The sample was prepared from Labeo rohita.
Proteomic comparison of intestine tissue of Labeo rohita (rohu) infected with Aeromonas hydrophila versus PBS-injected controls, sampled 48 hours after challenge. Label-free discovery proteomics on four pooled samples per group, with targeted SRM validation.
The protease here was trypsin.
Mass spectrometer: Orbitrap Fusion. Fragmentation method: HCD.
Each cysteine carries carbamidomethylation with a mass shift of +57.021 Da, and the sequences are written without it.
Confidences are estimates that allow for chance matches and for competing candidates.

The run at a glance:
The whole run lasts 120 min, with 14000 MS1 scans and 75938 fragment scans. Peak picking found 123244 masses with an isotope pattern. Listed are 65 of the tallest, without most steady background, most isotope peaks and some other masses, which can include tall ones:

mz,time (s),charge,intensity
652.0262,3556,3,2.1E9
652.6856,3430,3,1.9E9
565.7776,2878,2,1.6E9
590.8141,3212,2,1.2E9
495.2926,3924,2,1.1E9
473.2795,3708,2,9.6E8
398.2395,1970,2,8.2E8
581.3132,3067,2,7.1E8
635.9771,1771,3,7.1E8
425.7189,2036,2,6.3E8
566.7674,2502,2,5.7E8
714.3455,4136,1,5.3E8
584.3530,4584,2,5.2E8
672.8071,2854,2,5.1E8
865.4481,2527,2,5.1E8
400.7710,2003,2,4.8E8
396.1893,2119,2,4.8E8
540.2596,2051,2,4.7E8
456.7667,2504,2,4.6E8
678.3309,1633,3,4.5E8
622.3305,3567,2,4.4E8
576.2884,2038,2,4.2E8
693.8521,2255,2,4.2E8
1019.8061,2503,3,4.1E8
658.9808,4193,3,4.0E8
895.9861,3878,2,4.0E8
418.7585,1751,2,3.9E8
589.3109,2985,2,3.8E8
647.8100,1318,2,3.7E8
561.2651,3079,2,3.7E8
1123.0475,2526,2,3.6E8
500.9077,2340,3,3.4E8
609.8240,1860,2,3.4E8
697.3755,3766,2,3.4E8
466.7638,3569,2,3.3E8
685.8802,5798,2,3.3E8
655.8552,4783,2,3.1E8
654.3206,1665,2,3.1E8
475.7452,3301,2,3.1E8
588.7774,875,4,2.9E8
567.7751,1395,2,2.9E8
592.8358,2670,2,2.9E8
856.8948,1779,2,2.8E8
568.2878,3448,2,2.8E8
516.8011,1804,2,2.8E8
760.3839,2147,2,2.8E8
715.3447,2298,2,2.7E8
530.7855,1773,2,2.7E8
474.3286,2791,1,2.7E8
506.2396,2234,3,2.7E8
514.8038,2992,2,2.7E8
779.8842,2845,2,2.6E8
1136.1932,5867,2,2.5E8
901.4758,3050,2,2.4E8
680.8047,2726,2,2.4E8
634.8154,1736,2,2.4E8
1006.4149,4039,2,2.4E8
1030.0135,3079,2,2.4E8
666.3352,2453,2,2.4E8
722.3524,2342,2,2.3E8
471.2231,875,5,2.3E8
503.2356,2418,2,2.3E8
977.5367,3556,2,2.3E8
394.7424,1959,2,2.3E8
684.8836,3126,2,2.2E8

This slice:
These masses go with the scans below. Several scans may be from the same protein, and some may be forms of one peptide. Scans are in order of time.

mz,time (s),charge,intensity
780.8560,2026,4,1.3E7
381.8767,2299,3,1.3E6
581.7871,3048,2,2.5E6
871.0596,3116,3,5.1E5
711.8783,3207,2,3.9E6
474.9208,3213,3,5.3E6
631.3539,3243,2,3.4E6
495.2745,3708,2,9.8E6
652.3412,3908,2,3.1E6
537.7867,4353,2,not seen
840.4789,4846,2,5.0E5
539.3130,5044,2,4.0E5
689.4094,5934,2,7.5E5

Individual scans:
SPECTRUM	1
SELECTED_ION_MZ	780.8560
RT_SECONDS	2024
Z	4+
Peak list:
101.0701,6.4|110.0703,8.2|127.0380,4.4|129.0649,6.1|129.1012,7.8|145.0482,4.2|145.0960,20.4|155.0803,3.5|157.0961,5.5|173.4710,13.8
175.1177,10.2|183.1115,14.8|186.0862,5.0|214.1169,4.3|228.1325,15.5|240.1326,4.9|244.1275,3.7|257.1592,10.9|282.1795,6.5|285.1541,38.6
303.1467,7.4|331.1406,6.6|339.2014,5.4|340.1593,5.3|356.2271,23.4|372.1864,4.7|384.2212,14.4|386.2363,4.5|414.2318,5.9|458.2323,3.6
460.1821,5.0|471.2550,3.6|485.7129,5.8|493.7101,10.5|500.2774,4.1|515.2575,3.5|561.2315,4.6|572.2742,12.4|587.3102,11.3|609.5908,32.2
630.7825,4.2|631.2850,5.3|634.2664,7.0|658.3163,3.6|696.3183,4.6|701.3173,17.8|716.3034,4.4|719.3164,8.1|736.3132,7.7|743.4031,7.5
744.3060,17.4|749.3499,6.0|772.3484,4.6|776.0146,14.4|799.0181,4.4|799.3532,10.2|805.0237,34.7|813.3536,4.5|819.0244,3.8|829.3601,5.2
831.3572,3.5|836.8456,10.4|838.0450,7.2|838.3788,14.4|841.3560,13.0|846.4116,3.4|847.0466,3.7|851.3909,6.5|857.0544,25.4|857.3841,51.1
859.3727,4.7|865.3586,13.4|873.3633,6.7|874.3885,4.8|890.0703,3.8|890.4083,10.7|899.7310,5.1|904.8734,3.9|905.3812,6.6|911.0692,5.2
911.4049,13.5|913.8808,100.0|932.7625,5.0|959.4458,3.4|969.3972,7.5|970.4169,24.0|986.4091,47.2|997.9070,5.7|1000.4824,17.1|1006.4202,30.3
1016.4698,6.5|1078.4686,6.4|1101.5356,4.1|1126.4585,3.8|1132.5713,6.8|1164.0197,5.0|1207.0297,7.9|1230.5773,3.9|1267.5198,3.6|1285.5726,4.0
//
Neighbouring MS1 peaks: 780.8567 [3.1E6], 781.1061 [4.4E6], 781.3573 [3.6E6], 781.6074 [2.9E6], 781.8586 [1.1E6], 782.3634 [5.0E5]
Peak annotations: none made
Candidate: no peptide assigned

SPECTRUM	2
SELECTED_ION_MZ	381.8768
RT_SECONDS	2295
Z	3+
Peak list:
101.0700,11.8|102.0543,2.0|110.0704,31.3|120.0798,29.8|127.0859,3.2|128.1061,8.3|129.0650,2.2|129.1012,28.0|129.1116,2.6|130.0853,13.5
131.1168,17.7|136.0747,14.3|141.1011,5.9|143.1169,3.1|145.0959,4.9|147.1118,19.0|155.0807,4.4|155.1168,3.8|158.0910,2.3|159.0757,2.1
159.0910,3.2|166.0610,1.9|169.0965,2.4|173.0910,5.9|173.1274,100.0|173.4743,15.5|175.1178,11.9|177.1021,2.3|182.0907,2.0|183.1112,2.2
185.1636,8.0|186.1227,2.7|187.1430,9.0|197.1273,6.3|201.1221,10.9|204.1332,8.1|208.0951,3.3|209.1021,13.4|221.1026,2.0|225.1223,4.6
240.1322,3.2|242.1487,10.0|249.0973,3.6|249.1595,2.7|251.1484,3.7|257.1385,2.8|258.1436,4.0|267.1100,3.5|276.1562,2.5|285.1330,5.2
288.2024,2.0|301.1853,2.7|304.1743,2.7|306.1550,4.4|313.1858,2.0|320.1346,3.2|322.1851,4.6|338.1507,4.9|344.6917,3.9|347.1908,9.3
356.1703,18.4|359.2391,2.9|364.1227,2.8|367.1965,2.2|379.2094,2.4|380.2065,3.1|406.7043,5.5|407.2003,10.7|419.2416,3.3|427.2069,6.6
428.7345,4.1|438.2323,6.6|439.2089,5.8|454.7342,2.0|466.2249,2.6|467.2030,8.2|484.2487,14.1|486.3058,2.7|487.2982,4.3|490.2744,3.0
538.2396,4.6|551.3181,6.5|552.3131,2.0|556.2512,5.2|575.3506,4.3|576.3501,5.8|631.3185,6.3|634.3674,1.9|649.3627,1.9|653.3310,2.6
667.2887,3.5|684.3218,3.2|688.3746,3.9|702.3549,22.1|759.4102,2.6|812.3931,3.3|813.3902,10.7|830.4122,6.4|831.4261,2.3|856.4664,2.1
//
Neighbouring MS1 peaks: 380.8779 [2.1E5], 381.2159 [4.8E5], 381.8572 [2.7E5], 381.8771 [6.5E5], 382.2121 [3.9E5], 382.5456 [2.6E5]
Peak annotations:
mz,ion
101.0700,immonium Q
102.0543,immonium E
110.0704,immonium H
120.0798,immonium F
129.1012,y1-H2O
130.0853,y1-NH3
147.1118,y1
173.1274,a2
183.1112,b2-H2O
201.1221,b2
209.1021,int HA
242.1487,int LQ
257.1385,int FH-CO
258.1436,y2-H2O
276.1562,y2
285.1330,int FH
313.1858,int LQA
347.1908,y3
356.1703,int AFH
406.7043,y7-H2O++
407.2003,y7-NH3++
427.2069,int AFHA
484.2487,y4
631.3185,y5
702.3549,y6
812.3931,y7-H2O
813.3902,y7-NH3
830.4122,y7
Candidate: TVLQAFHAEK, very high, 99%
Protein: Glutamine amidotransferase-like class 1 domain-containing protein 3A, mitochondrial (H4Q32_008188, A0ABQ8MCJ0)

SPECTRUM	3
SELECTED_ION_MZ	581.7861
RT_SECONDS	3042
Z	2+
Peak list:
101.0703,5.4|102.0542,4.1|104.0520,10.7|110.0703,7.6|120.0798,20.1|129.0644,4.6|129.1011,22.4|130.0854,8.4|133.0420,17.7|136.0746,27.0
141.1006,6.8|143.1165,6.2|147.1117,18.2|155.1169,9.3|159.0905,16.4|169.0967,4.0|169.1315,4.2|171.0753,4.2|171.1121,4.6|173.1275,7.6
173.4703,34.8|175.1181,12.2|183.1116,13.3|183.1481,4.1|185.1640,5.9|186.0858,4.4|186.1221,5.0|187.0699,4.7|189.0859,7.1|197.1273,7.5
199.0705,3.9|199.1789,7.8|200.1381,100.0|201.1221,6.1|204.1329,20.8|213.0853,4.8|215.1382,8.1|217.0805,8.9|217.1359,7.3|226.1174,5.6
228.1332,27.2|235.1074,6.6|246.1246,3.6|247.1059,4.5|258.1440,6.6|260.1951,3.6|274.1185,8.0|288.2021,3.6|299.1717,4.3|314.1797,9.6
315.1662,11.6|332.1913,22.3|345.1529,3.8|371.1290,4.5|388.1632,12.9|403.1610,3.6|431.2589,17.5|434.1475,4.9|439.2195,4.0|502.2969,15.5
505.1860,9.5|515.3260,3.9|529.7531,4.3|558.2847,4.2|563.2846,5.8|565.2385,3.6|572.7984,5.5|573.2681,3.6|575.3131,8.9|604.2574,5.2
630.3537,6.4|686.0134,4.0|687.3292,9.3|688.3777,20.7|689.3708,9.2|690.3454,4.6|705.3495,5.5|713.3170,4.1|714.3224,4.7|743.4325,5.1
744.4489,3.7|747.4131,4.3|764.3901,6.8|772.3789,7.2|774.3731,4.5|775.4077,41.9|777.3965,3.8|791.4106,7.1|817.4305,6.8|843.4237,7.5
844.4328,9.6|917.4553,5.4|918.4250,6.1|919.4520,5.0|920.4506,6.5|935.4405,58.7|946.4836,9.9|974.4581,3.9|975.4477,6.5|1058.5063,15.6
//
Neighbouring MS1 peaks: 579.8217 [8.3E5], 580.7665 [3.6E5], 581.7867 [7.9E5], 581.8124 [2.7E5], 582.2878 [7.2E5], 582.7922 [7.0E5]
Peak annotations:
mz,ion
101.0703,immonium Q
129.1011,y1-H2O
130.0854,y1-NH3
133.0420,immonium C(cam)
147.1117,y1
159.0905,immonium W
186.1221,y2-H2O
200.1381,a2
204.1329,y2
228.1332,b2
299.1717,int AVQ
314.1797,y3-H2O
315.1662,y3-NH3
332.1913,y3
345.1529,int SWA
388.1632,b3
431.2589,y4
434.1475,int CSW
502.2969,y5
505.1860,int CSWA
573.2681,precursor-NH3++
688.3777,y6
775.4077,y7
935.4405,y8
Candidate: NLCSWAVQGK, very high, 99%
Protein: Glutamine amidotransferase-like class 1 domain-containing protein 3A, mitochondrial (H4Q32_008188, A0ABQ8MCJ0)

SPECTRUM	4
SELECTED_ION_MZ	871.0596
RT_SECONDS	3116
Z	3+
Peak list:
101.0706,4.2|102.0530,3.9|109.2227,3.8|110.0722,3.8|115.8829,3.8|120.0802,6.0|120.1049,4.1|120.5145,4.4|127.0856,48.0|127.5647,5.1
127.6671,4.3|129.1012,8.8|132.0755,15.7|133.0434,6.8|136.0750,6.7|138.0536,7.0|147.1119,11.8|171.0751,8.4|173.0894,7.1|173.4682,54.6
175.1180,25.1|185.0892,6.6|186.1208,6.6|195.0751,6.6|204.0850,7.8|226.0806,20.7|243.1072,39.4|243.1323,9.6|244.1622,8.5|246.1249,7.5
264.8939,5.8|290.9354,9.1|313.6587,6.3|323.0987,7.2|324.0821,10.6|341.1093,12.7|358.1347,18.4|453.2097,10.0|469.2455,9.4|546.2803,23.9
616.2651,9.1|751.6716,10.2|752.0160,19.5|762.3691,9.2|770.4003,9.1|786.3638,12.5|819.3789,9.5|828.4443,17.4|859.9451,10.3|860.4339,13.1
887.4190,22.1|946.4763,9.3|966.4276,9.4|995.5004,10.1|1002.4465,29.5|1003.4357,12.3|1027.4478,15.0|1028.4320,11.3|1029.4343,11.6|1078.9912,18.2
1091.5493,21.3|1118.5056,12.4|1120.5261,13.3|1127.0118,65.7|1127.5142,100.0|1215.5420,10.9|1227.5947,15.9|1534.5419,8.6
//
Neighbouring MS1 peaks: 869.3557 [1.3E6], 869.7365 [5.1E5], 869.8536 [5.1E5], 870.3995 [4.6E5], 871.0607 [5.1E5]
Peak annotations:
mz,ion
101.0706,immonium Q
102.0530,immonium E
136.0750,immonium Y
175.1180,y1
226.0806,b2-NH3
243.1072,b2
341.1093,b3-NH3
358.1347,b3
453.2097,y3
616.2651,y4
751.6716,y19+++
786.3638,y6
887.4190,y7
1002.4465,y8
1118.5056,y19-NH3++
1127.0118,y19++
1127.5142,y19++ isotope
1215.5420,y10
Candidate: NQDPPQEEKAEENVDTGLYYDR via the M+1 peak, high, 90%
Protein: Nucleobindin-1 (H4Q32_010149, A0ABQ8MUA8)

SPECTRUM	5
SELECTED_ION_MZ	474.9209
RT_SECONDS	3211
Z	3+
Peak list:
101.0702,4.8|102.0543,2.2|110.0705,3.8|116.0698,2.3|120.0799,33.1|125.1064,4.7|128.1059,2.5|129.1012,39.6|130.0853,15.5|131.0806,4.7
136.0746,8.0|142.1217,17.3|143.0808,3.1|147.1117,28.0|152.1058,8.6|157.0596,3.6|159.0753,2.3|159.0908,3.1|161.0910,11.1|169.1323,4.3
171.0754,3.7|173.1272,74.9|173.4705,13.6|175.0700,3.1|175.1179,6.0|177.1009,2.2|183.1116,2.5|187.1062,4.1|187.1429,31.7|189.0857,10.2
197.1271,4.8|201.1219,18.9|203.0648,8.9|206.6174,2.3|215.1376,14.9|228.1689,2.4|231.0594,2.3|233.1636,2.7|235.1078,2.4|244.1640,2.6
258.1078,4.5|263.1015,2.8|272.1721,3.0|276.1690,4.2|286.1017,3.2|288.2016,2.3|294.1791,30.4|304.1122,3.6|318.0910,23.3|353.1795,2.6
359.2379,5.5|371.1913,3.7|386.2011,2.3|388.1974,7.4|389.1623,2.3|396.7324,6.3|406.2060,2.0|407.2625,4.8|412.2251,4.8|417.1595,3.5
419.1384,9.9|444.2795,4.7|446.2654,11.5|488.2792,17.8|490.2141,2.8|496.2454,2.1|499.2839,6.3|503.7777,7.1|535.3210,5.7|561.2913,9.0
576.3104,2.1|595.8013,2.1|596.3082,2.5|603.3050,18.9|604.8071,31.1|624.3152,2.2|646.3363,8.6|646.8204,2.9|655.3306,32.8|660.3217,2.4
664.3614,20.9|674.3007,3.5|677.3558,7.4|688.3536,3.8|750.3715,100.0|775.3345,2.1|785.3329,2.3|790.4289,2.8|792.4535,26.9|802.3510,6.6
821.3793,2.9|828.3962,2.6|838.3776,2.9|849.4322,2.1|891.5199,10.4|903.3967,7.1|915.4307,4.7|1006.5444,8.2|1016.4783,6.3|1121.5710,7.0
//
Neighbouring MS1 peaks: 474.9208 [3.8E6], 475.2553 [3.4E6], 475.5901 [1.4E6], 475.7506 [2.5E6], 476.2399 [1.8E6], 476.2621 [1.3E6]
Peak annotations:
mz,ion
101.0702,immonium Q
102.0543,immonium E
120.0799,immonium F
129.1012,y1-H2O
130.0853,y1-NH3
147.1117,y1
187.1429,a2
197.1271,b2-H2O
215.1376,b2
276.1690,y2-H2O
286.1017,int TSD-H2O
294.1791,y2
304.1122,int TSD
318.0910,int SDD
371.1913,b7-H2O++
386.2011,int KEQ
396.7324,y6++
407.2625,y3
417.1595,int SDDV
419.1384,int TSDD
446.2654,y7++
499.2839,int KEQI
503.7777,y8++
535.3210,y4
561.2913,y9++
595.8013,y10-H2O++
596.3082,y10-H2O++ isotope
604.8071,y10++
646.8204,y11-NH3++
655.3306,y11++
664.3614,y5
792.4535,y6
891.5199,y7
1006.5444,y8
1016.4783,b9
1121.5710,y9
Candidate: LTSDDVKEQIFK, very high, 99%
Protein: Small ribosomal subunit protein uS15 (ROHU_024187, A0A498MJQ6)
Further peaks fit a co-eluting peptide: TVFDEAIR (2+, m/z 475.75): y1 175.1179, b2 201.1219, y2 288.2016, y3 359.2379, y4 488.2792, y5 603.3050, y6 750.3715

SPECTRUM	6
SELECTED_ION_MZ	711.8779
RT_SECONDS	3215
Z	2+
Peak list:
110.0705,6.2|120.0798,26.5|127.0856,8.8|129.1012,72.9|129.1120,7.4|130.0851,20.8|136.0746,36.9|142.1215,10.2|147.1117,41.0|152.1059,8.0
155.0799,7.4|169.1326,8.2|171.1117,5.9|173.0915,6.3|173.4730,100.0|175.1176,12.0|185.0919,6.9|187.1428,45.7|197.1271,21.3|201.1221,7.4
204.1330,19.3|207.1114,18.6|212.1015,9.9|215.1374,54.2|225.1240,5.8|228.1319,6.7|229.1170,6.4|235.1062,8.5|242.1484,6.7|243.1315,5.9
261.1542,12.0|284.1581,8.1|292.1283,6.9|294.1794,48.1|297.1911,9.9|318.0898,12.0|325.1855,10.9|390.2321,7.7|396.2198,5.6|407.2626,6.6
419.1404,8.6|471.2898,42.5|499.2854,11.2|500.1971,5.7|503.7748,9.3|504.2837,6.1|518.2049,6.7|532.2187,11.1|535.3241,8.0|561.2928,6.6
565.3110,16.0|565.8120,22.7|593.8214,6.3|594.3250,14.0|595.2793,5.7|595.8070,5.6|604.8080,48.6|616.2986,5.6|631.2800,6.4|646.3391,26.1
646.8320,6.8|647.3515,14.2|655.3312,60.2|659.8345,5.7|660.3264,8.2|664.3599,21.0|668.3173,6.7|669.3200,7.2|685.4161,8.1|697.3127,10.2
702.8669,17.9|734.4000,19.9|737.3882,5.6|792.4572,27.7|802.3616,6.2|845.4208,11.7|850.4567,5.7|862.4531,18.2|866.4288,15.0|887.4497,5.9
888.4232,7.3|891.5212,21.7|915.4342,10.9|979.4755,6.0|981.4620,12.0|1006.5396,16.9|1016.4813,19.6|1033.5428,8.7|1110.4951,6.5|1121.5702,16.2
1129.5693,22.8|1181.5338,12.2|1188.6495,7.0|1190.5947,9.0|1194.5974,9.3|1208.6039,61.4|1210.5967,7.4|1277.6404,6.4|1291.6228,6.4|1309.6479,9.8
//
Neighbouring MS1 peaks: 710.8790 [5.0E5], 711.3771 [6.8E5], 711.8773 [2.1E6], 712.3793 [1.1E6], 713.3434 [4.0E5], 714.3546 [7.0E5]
The same neutral mass as scan 5, in a different charge state and at about the same time. Shared peaks include scan 5's y6, y7, y8, y8++, y9, y9++, y10++ and y11++.
Peak annotations:
mz,ion
120.0798,immonium F
129.1012,y1-H2O
130.0851,y1-NH3
147.1117,y1
187.1428,a2
197.1271,b2-H2O
215.1374,b2
242.1484,int QI
284.1581,b3-H2O
294.1794,y2
318.0898,int SDD
390.2321,y3-NH3
407.2626,y3
419.1404,int TSDD
499.2854,int KEQI
503.7748,y8++
532.2187,b5
535.3241,y4
561.2928,y9++
595.8070,y10-H2O++
604.8080,y10++
631.2800,b6
655.3312,y11++
664.3599,y5
702.8669,precursor-H2O++
792.4572,y6
888.4232,b8
891.5212,y7
1006.5396,y8
1016.4813,b9
1121.5702,y9
1129.5693,b10
1190.5947,y10-H2O
1208.6039,y10
1309.6479,y11
Candidate: LTSDDVKEQIFK, very high, 99%
Protein: Small ribosomal subunit protein uS15 (ROHU_024187, A0A498MJQ6)

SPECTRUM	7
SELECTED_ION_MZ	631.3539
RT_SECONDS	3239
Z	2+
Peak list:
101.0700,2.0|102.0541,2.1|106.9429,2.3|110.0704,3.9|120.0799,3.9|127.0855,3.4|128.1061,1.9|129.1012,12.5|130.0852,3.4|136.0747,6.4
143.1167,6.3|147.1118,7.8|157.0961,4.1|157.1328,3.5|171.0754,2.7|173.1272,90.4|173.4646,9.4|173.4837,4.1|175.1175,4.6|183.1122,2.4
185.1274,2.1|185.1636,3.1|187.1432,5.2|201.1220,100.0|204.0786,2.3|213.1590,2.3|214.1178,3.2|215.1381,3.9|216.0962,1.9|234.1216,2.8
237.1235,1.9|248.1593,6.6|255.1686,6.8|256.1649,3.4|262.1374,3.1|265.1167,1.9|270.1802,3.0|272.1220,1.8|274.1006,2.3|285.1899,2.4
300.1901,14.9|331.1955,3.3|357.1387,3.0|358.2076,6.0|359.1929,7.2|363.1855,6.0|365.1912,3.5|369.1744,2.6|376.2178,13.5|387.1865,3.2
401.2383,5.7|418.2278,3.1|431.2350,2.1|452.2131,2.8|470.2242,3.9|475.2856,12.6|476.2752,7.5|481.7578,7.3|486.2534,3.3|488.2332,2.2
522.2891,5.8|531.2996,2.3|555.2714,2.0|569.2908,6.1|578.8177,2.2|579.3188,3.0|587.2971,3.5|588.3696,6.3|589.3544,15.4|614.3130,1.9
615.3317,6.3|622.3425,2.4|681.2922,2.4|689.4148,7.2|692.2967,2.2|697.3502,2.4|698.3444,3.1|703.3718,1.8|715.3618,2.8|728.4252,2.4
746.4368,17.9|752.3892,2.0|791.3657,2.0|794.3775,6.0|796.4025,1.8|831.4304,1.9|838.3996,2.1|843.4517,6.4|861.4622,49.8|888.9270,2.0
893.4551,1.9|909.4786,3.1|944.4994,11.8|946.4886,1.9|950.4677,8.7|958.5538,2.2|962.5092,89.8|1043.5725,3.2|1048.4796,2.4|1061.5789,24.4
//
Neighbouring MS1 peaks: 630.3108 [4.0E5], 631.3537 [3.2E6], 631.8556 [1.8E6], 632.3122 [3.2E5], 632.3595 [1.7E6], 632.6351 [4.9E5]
Peak annotations: none made
Candidate: unidentified

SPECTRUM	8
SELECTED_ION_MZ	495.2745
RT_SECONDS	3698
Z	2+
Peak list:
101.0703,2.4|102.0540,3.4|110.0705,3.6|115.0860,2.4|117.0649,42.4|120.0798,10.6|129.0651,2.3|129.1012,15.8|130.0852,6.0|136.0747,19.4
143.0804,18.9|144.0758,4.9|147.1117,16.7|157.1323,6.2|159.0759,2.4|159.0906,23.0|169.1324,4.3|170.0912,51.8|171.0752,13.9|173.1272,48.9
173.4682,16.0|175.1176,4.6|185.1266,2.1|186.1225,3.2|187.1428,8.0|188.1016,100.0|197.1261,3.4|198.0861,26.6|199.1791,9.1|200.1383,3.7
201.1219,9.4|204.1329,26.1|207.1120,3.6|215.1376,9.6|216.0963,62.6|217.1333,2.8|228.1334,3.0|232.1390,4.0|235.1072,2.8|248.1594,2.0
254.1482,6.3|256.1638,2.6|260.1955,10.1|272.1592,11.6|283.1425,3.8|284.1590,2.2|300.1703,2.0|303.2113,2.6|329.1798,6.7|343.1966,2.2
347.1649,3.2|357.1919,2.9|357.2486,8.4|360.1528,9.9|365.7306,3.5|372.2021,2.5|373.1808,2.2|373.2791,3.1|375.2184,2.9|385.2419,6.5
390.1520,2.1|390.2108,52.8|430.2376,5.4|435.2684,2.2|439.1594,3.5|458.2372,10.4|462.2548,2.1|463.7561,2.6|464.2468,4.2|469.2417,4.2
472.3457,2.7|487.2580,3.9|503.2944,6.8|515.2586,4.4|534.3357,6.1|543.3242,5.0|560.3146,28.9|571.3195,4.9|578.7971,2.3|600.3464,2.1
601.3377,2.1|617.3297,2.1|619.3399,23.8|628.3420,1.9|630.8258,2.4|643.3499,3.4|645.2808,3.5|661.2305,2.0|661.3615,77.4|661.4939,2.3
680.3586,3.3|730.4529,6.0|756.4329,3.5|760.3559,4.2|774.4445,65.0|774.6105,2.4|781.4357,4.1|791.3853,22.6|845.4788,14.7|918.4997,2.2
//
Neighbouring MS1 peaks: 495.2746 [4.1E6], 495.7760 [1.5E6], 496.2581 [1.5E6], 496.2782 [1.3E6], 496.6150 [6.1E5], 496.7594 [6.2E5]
Peak annotations:
mz,ion
101.0703,a1
102.0540,immonium E
175.1176,y1
188.1016,a2
198.0861,b2-H2O
216.0963,b2
254.1482,int ITG-H2O
272.1592,int ITG
329.1798,b3
357.1919,y3-H2O
430.2376,b4
469.2417,b5-H2O
487.2580,b5
503.2944,y4
560.3146,y5
643.3499,y6-H2O
661.3615,y6
756.4329,y7-H2O
774.4445,y7
Candidate: QSITGKEAR, low, 40%
Protein: G patch domain and ankyrin repeat-containing protein 1 (H4Q32_005276, A0ABQ8N0C6), if the peptide is right

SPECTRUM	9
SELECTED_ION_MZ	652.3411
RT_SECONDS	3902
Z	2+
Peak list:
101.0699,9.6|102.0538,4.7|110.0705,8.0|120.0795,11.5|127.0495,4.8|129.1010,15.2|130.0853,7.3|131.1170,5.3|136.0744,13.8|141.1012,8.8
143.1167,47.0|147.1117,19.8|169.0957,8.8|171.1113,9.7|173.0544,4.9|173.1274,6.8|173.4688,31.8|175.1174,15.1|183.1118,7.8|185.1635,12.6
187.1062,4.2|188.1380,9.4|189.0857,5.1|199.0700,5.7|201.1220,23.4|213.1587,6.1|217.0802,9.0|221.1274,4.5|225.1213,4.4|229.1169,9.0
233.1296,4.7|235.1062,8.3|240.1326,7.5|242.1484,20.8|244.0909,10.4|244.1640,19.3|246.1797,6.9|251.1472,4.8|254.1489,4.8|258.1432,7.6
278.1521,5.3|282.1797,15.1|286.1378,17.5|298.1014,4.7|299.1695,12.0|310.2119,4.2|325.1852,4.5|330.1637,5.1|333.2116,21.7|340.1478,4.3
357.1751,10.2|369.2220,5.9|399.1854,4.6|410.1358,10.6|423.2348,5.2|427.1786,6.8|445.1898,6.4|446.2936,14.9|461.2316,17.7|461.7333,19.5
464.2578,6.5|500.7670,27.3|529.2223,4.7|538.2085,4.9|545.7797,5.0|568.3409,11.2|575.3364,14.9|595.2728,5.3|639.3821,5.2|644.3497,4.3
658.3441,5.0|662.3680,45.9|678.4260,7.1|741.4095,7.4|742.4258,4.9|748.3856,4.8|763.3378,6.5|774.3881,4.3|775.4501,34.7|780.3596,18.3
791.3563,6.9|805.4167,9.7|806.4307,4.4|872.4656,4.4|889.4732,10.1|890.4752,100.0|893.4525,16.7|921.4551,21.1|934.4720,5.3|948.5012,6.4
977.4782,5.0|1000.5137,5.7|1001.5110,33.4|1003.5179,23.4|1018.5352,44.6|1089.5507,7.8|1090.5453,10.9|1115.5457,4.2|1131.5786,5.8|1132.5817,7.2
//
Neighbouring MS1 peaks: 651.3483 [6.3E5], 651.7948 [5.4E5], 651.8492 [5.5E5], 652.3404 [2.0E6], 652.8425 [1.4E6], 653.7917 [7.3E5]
Peak annotations:
mz,ion
101.0699,immonium Q
102.0538,immonium E
129.1010,y1-H2O
130.0853,y1-NH3
147.1117,y1
173.0544,b2
246.1797,y2
258.1432,a3
286.1378,b3
330.1637,int LSE
333.2116,y3
357.1751,int DIQ
445.1898,int DLSE
446.2936,y4
500.7670,y9-H2O++
529.2223,b5
575.3364,y5
662.3680,y6
775.4501,y7
872.4656,y8-H2O
890.4752,y8
1001.5110,y9-NH3
1018.5352,y9
Candidate: GDIQDLSELSVK, very high, 99%
Protein: Glutamine amidotransferase-like class 1 domain-containing protein 3A, mitochondrial (H4Q32_008188, A0ABQ8MCJ0)

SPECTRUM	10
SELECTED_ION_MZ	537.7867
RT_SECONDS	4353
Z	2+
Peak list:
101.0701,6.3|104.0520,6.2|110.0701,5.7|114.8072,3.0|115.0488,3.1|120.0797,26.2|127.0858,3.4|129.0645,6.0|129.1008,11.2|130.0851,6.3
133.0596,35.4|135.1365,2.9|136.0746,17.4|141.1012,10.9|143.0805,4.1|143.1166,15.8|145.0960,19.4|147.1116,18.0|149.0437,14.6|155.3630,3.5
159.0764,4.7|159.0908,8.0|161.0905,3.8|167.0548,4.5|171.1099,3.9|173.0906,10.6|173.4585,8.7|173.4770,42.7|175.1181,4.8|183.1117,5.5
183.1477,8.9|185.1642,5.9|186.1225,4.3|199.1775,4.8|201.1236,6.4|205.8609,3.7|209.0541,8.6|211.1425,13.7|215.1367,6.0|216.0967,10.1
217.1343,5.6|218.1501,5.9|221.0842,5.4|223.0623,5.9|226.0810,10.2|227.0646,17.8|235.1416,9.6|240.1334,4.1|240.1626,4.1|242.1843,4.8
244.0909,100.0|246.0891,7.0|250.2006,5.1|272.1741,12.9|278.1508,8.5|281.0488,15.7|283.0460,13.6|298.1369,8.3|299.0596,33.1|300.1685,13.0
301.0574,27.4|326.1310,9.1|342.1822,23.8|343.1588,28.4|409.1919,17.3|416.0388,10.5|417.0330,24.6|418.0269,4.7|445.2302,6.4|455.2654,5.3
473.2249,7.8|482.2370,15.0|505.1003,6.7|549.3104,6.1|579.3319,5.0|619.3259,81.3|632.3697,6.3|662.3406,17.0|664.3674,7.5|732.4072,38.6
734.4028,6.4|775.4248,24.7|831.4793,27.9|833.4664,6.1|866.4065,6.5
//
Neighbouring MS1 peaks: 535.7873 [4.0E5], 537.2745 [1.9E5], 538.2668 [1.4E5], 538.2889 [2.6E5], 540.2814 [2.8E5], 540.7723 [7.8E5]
Peak annotations:
mz,ion
101.0701,immonium Q
104.0520,immonium M
129.1008,y1-H2O
130.0851,y1-NH3
147.1116,y1
216.0967,a2
226.0810,b2-H2O
227.0646,b2-NH3
244.0909,b2
278.1508,y2
326.1310,b3-NH3
342.1822,int PLM
343.1588,b3
409.1919,y3
455.2654,int IPLM
473.2249,int PLMM
619.3259,y5
732.4072,y6
831.4793,y7
Candidate: DQVIPLMMK, very high, 99%
Protein: selenide, water dikinase (ROHU_020973, A0A498L5L4)

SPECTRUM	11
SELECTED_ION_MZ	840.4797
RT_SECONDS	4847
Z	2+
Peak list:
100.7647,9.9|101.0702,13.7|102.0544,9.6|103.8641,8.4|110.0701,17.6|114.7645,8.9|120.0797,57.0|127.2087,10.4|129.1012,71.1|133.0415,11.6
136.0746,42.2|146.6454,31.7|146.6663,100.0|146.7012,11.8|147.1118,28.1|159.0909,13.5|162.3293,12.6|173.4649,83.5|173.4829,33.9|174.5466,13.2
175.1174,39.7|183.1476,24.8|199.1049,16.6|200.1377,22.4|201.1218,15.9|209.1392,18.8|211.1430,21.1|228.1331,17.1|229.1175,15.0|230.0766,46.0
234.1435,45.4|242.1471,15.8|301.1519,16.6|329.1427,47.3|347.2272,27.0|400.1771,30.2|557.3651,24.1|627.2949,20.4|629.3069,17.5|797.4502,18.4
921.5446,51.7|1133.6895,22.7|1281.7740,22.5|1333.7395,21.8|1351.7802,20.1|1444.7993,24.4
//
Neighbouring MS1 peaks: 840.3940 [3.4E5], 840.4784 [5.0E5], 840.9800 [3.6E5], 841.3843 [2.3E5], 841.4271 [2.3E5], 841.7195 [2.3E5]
Peak annotations:
mz,ion
110.0701,immonium H
120.0797,immonium F
129.1012,y1-H2O
147.1118,y1
230.0766,b2
234.1435,y2
301.1519,a3
329.1427,b3
347.2272,y3
400.1771,b4
557.3651,y5
921.5446,y8
1133.6895,y10
1333.7395,b12
1351.7802,y12
Candidate: NDVAFVIHNLPIISK, very high, 99%
Protein: selenide, water dikinase (ROHU_020973, A0A498L5L4)

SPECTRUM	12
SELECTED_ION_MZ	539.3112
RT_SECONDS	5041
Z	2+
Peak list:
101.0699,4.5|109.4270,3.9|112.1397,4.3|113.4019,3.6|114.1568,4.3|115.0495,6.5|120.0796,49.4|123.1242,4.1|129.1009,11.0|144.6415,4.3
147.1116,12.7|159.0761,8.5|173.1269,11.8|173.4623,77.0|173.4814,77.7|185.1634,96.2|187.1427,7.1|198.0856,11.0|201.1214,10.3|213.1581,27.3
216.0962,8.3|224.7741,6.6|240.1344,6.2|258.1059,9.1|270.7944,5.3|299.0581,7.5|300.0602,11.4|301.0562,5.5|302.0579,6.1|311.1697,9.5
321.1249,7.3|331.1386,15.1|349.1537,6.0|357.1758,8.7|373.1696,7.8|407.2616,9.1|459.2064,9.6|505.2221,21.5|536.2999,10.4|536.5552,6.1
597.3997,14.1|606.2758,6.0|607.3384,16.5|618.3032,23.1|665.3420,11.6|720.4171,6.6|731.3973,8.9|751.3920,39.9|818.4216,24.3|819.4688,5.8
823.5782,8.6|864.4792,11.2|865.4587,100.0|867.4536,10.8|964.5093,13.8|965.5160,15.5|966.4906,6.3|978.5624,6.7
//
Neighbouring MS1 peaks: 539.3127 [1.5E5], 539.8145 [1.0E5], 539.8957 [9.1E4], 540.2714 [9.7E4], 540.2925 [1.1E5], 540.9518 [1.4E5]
Peak annotations:
mz,ion
120.0796,immonium F
129.1009,y1-H2O
147.1116,y1
185.1634,a2
213.1581,b2
407.2616,y3
459.2064,int SLEE
536.2999,y4
665.3420,y5
818.4216,b7
865.4587,y7
Candidate: LVSLEEFLK, moderate, 80%
Protein: Nucleobindin-1 (H4Q32_010149, A0ABQ8MUA8), if the peptide is right

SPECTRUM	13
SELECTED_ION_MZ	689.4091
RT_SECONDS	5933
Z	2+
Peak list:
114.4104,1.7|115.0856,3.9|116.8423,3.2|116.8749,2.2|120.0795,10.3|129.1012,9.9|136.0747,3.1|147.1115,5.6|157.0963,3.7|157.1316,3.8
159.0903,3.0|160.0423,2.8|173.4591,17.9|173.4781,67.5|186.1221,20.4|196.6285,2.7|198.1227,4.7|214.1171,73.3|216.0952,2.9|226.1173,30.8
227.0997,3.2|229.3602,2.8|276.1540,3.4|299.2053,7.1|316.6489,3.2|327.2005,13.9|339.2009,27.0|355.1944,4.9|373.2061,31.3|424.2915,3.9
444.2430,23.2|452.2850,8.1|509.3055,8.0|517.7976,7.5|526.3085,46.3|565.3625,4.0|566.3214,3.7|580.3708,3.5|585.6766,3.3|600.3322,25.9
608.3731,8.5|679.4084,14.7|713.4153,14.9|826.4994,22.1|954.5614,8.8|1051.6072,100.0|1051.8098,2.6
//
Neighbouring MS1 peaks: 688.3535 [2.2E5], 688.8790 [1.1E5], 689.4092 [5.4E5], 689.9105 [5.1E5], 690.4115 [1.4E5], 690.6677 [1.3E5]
Peak annotations: none made
Candidate: none found

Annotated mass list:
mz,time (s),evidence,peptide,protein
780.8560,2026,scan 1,unknown,-
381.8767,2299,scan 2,TVLQAFHAEK,"Glutamine amidotransferase-like class 1 domain-containing protein 3A, mitochondrial (A0ABQ8MCJ0)"
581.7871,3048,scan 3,NLCSWAVQGK,"Glutamine amidotransferase-like class 1 domain-containing protein 3A, mitochondrial (A0ABQ8MCJ0)"
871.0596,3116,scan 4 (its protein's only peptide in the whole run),NQDPPQEEKAEENVDTGLYYDR via the M+1 peak,Nucleobindin-1 (A0ABQ8MUA8) (rests on one peptide)
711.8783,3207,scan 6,LTSDDVKEQIFK,Small ribosomal subunit protein uS15 (A0A498MJQ6)
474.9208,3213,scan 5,LTSDDVKEQIFK,Small ribosomal subunit protein uS15 (A0A498MJQ6)
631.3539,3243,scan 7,unknown,-
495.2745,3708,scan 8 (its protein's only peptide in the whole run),QSITGKEAR (only a guess),"G patch domain and ankyrin repeat-containing protein 1 (A0ABQ8N0C6), if the peptide is right (rests on one peptide)"
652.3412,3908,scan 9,GDIQDLSELSVK,"Glutamine amidotransferase-like class 1 domain-containing protein 3A, mitochondrial (A0ABQ8MCJ0)"
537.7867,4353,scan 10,DQVIPLMMK,"selenide, water dikinase (A0A498L5L4)"
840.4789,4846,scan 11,NDVAFVIHNLPIISK,"selenide, water dikinase (A0A498L5L4)"
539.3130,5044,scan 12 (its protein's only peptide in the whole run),LVSLEEFLK (uncertain),"Nucleobindin-1 (A0ABQ8MUA8), if the peptide is right (rests on one peptide)"
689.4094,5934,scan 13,unknown,-

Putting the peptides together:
- Scans 2, 3 and 9: 3 peptides of Glutamine amidotransferase-like class 1 domain-containing protein 3A, mitochondrial (H4Q32_008188, A0ABQ8MCJ0). These scans cover residues 74-85, 101-110 and 120-129 of its 224 residues.
- Scans 10 and 11: 2 peptides of selenide, water dikinase (ROHU_020973, A0A498L5L4). These scans cover residues 117-125 and 263-277 of its 391 residues.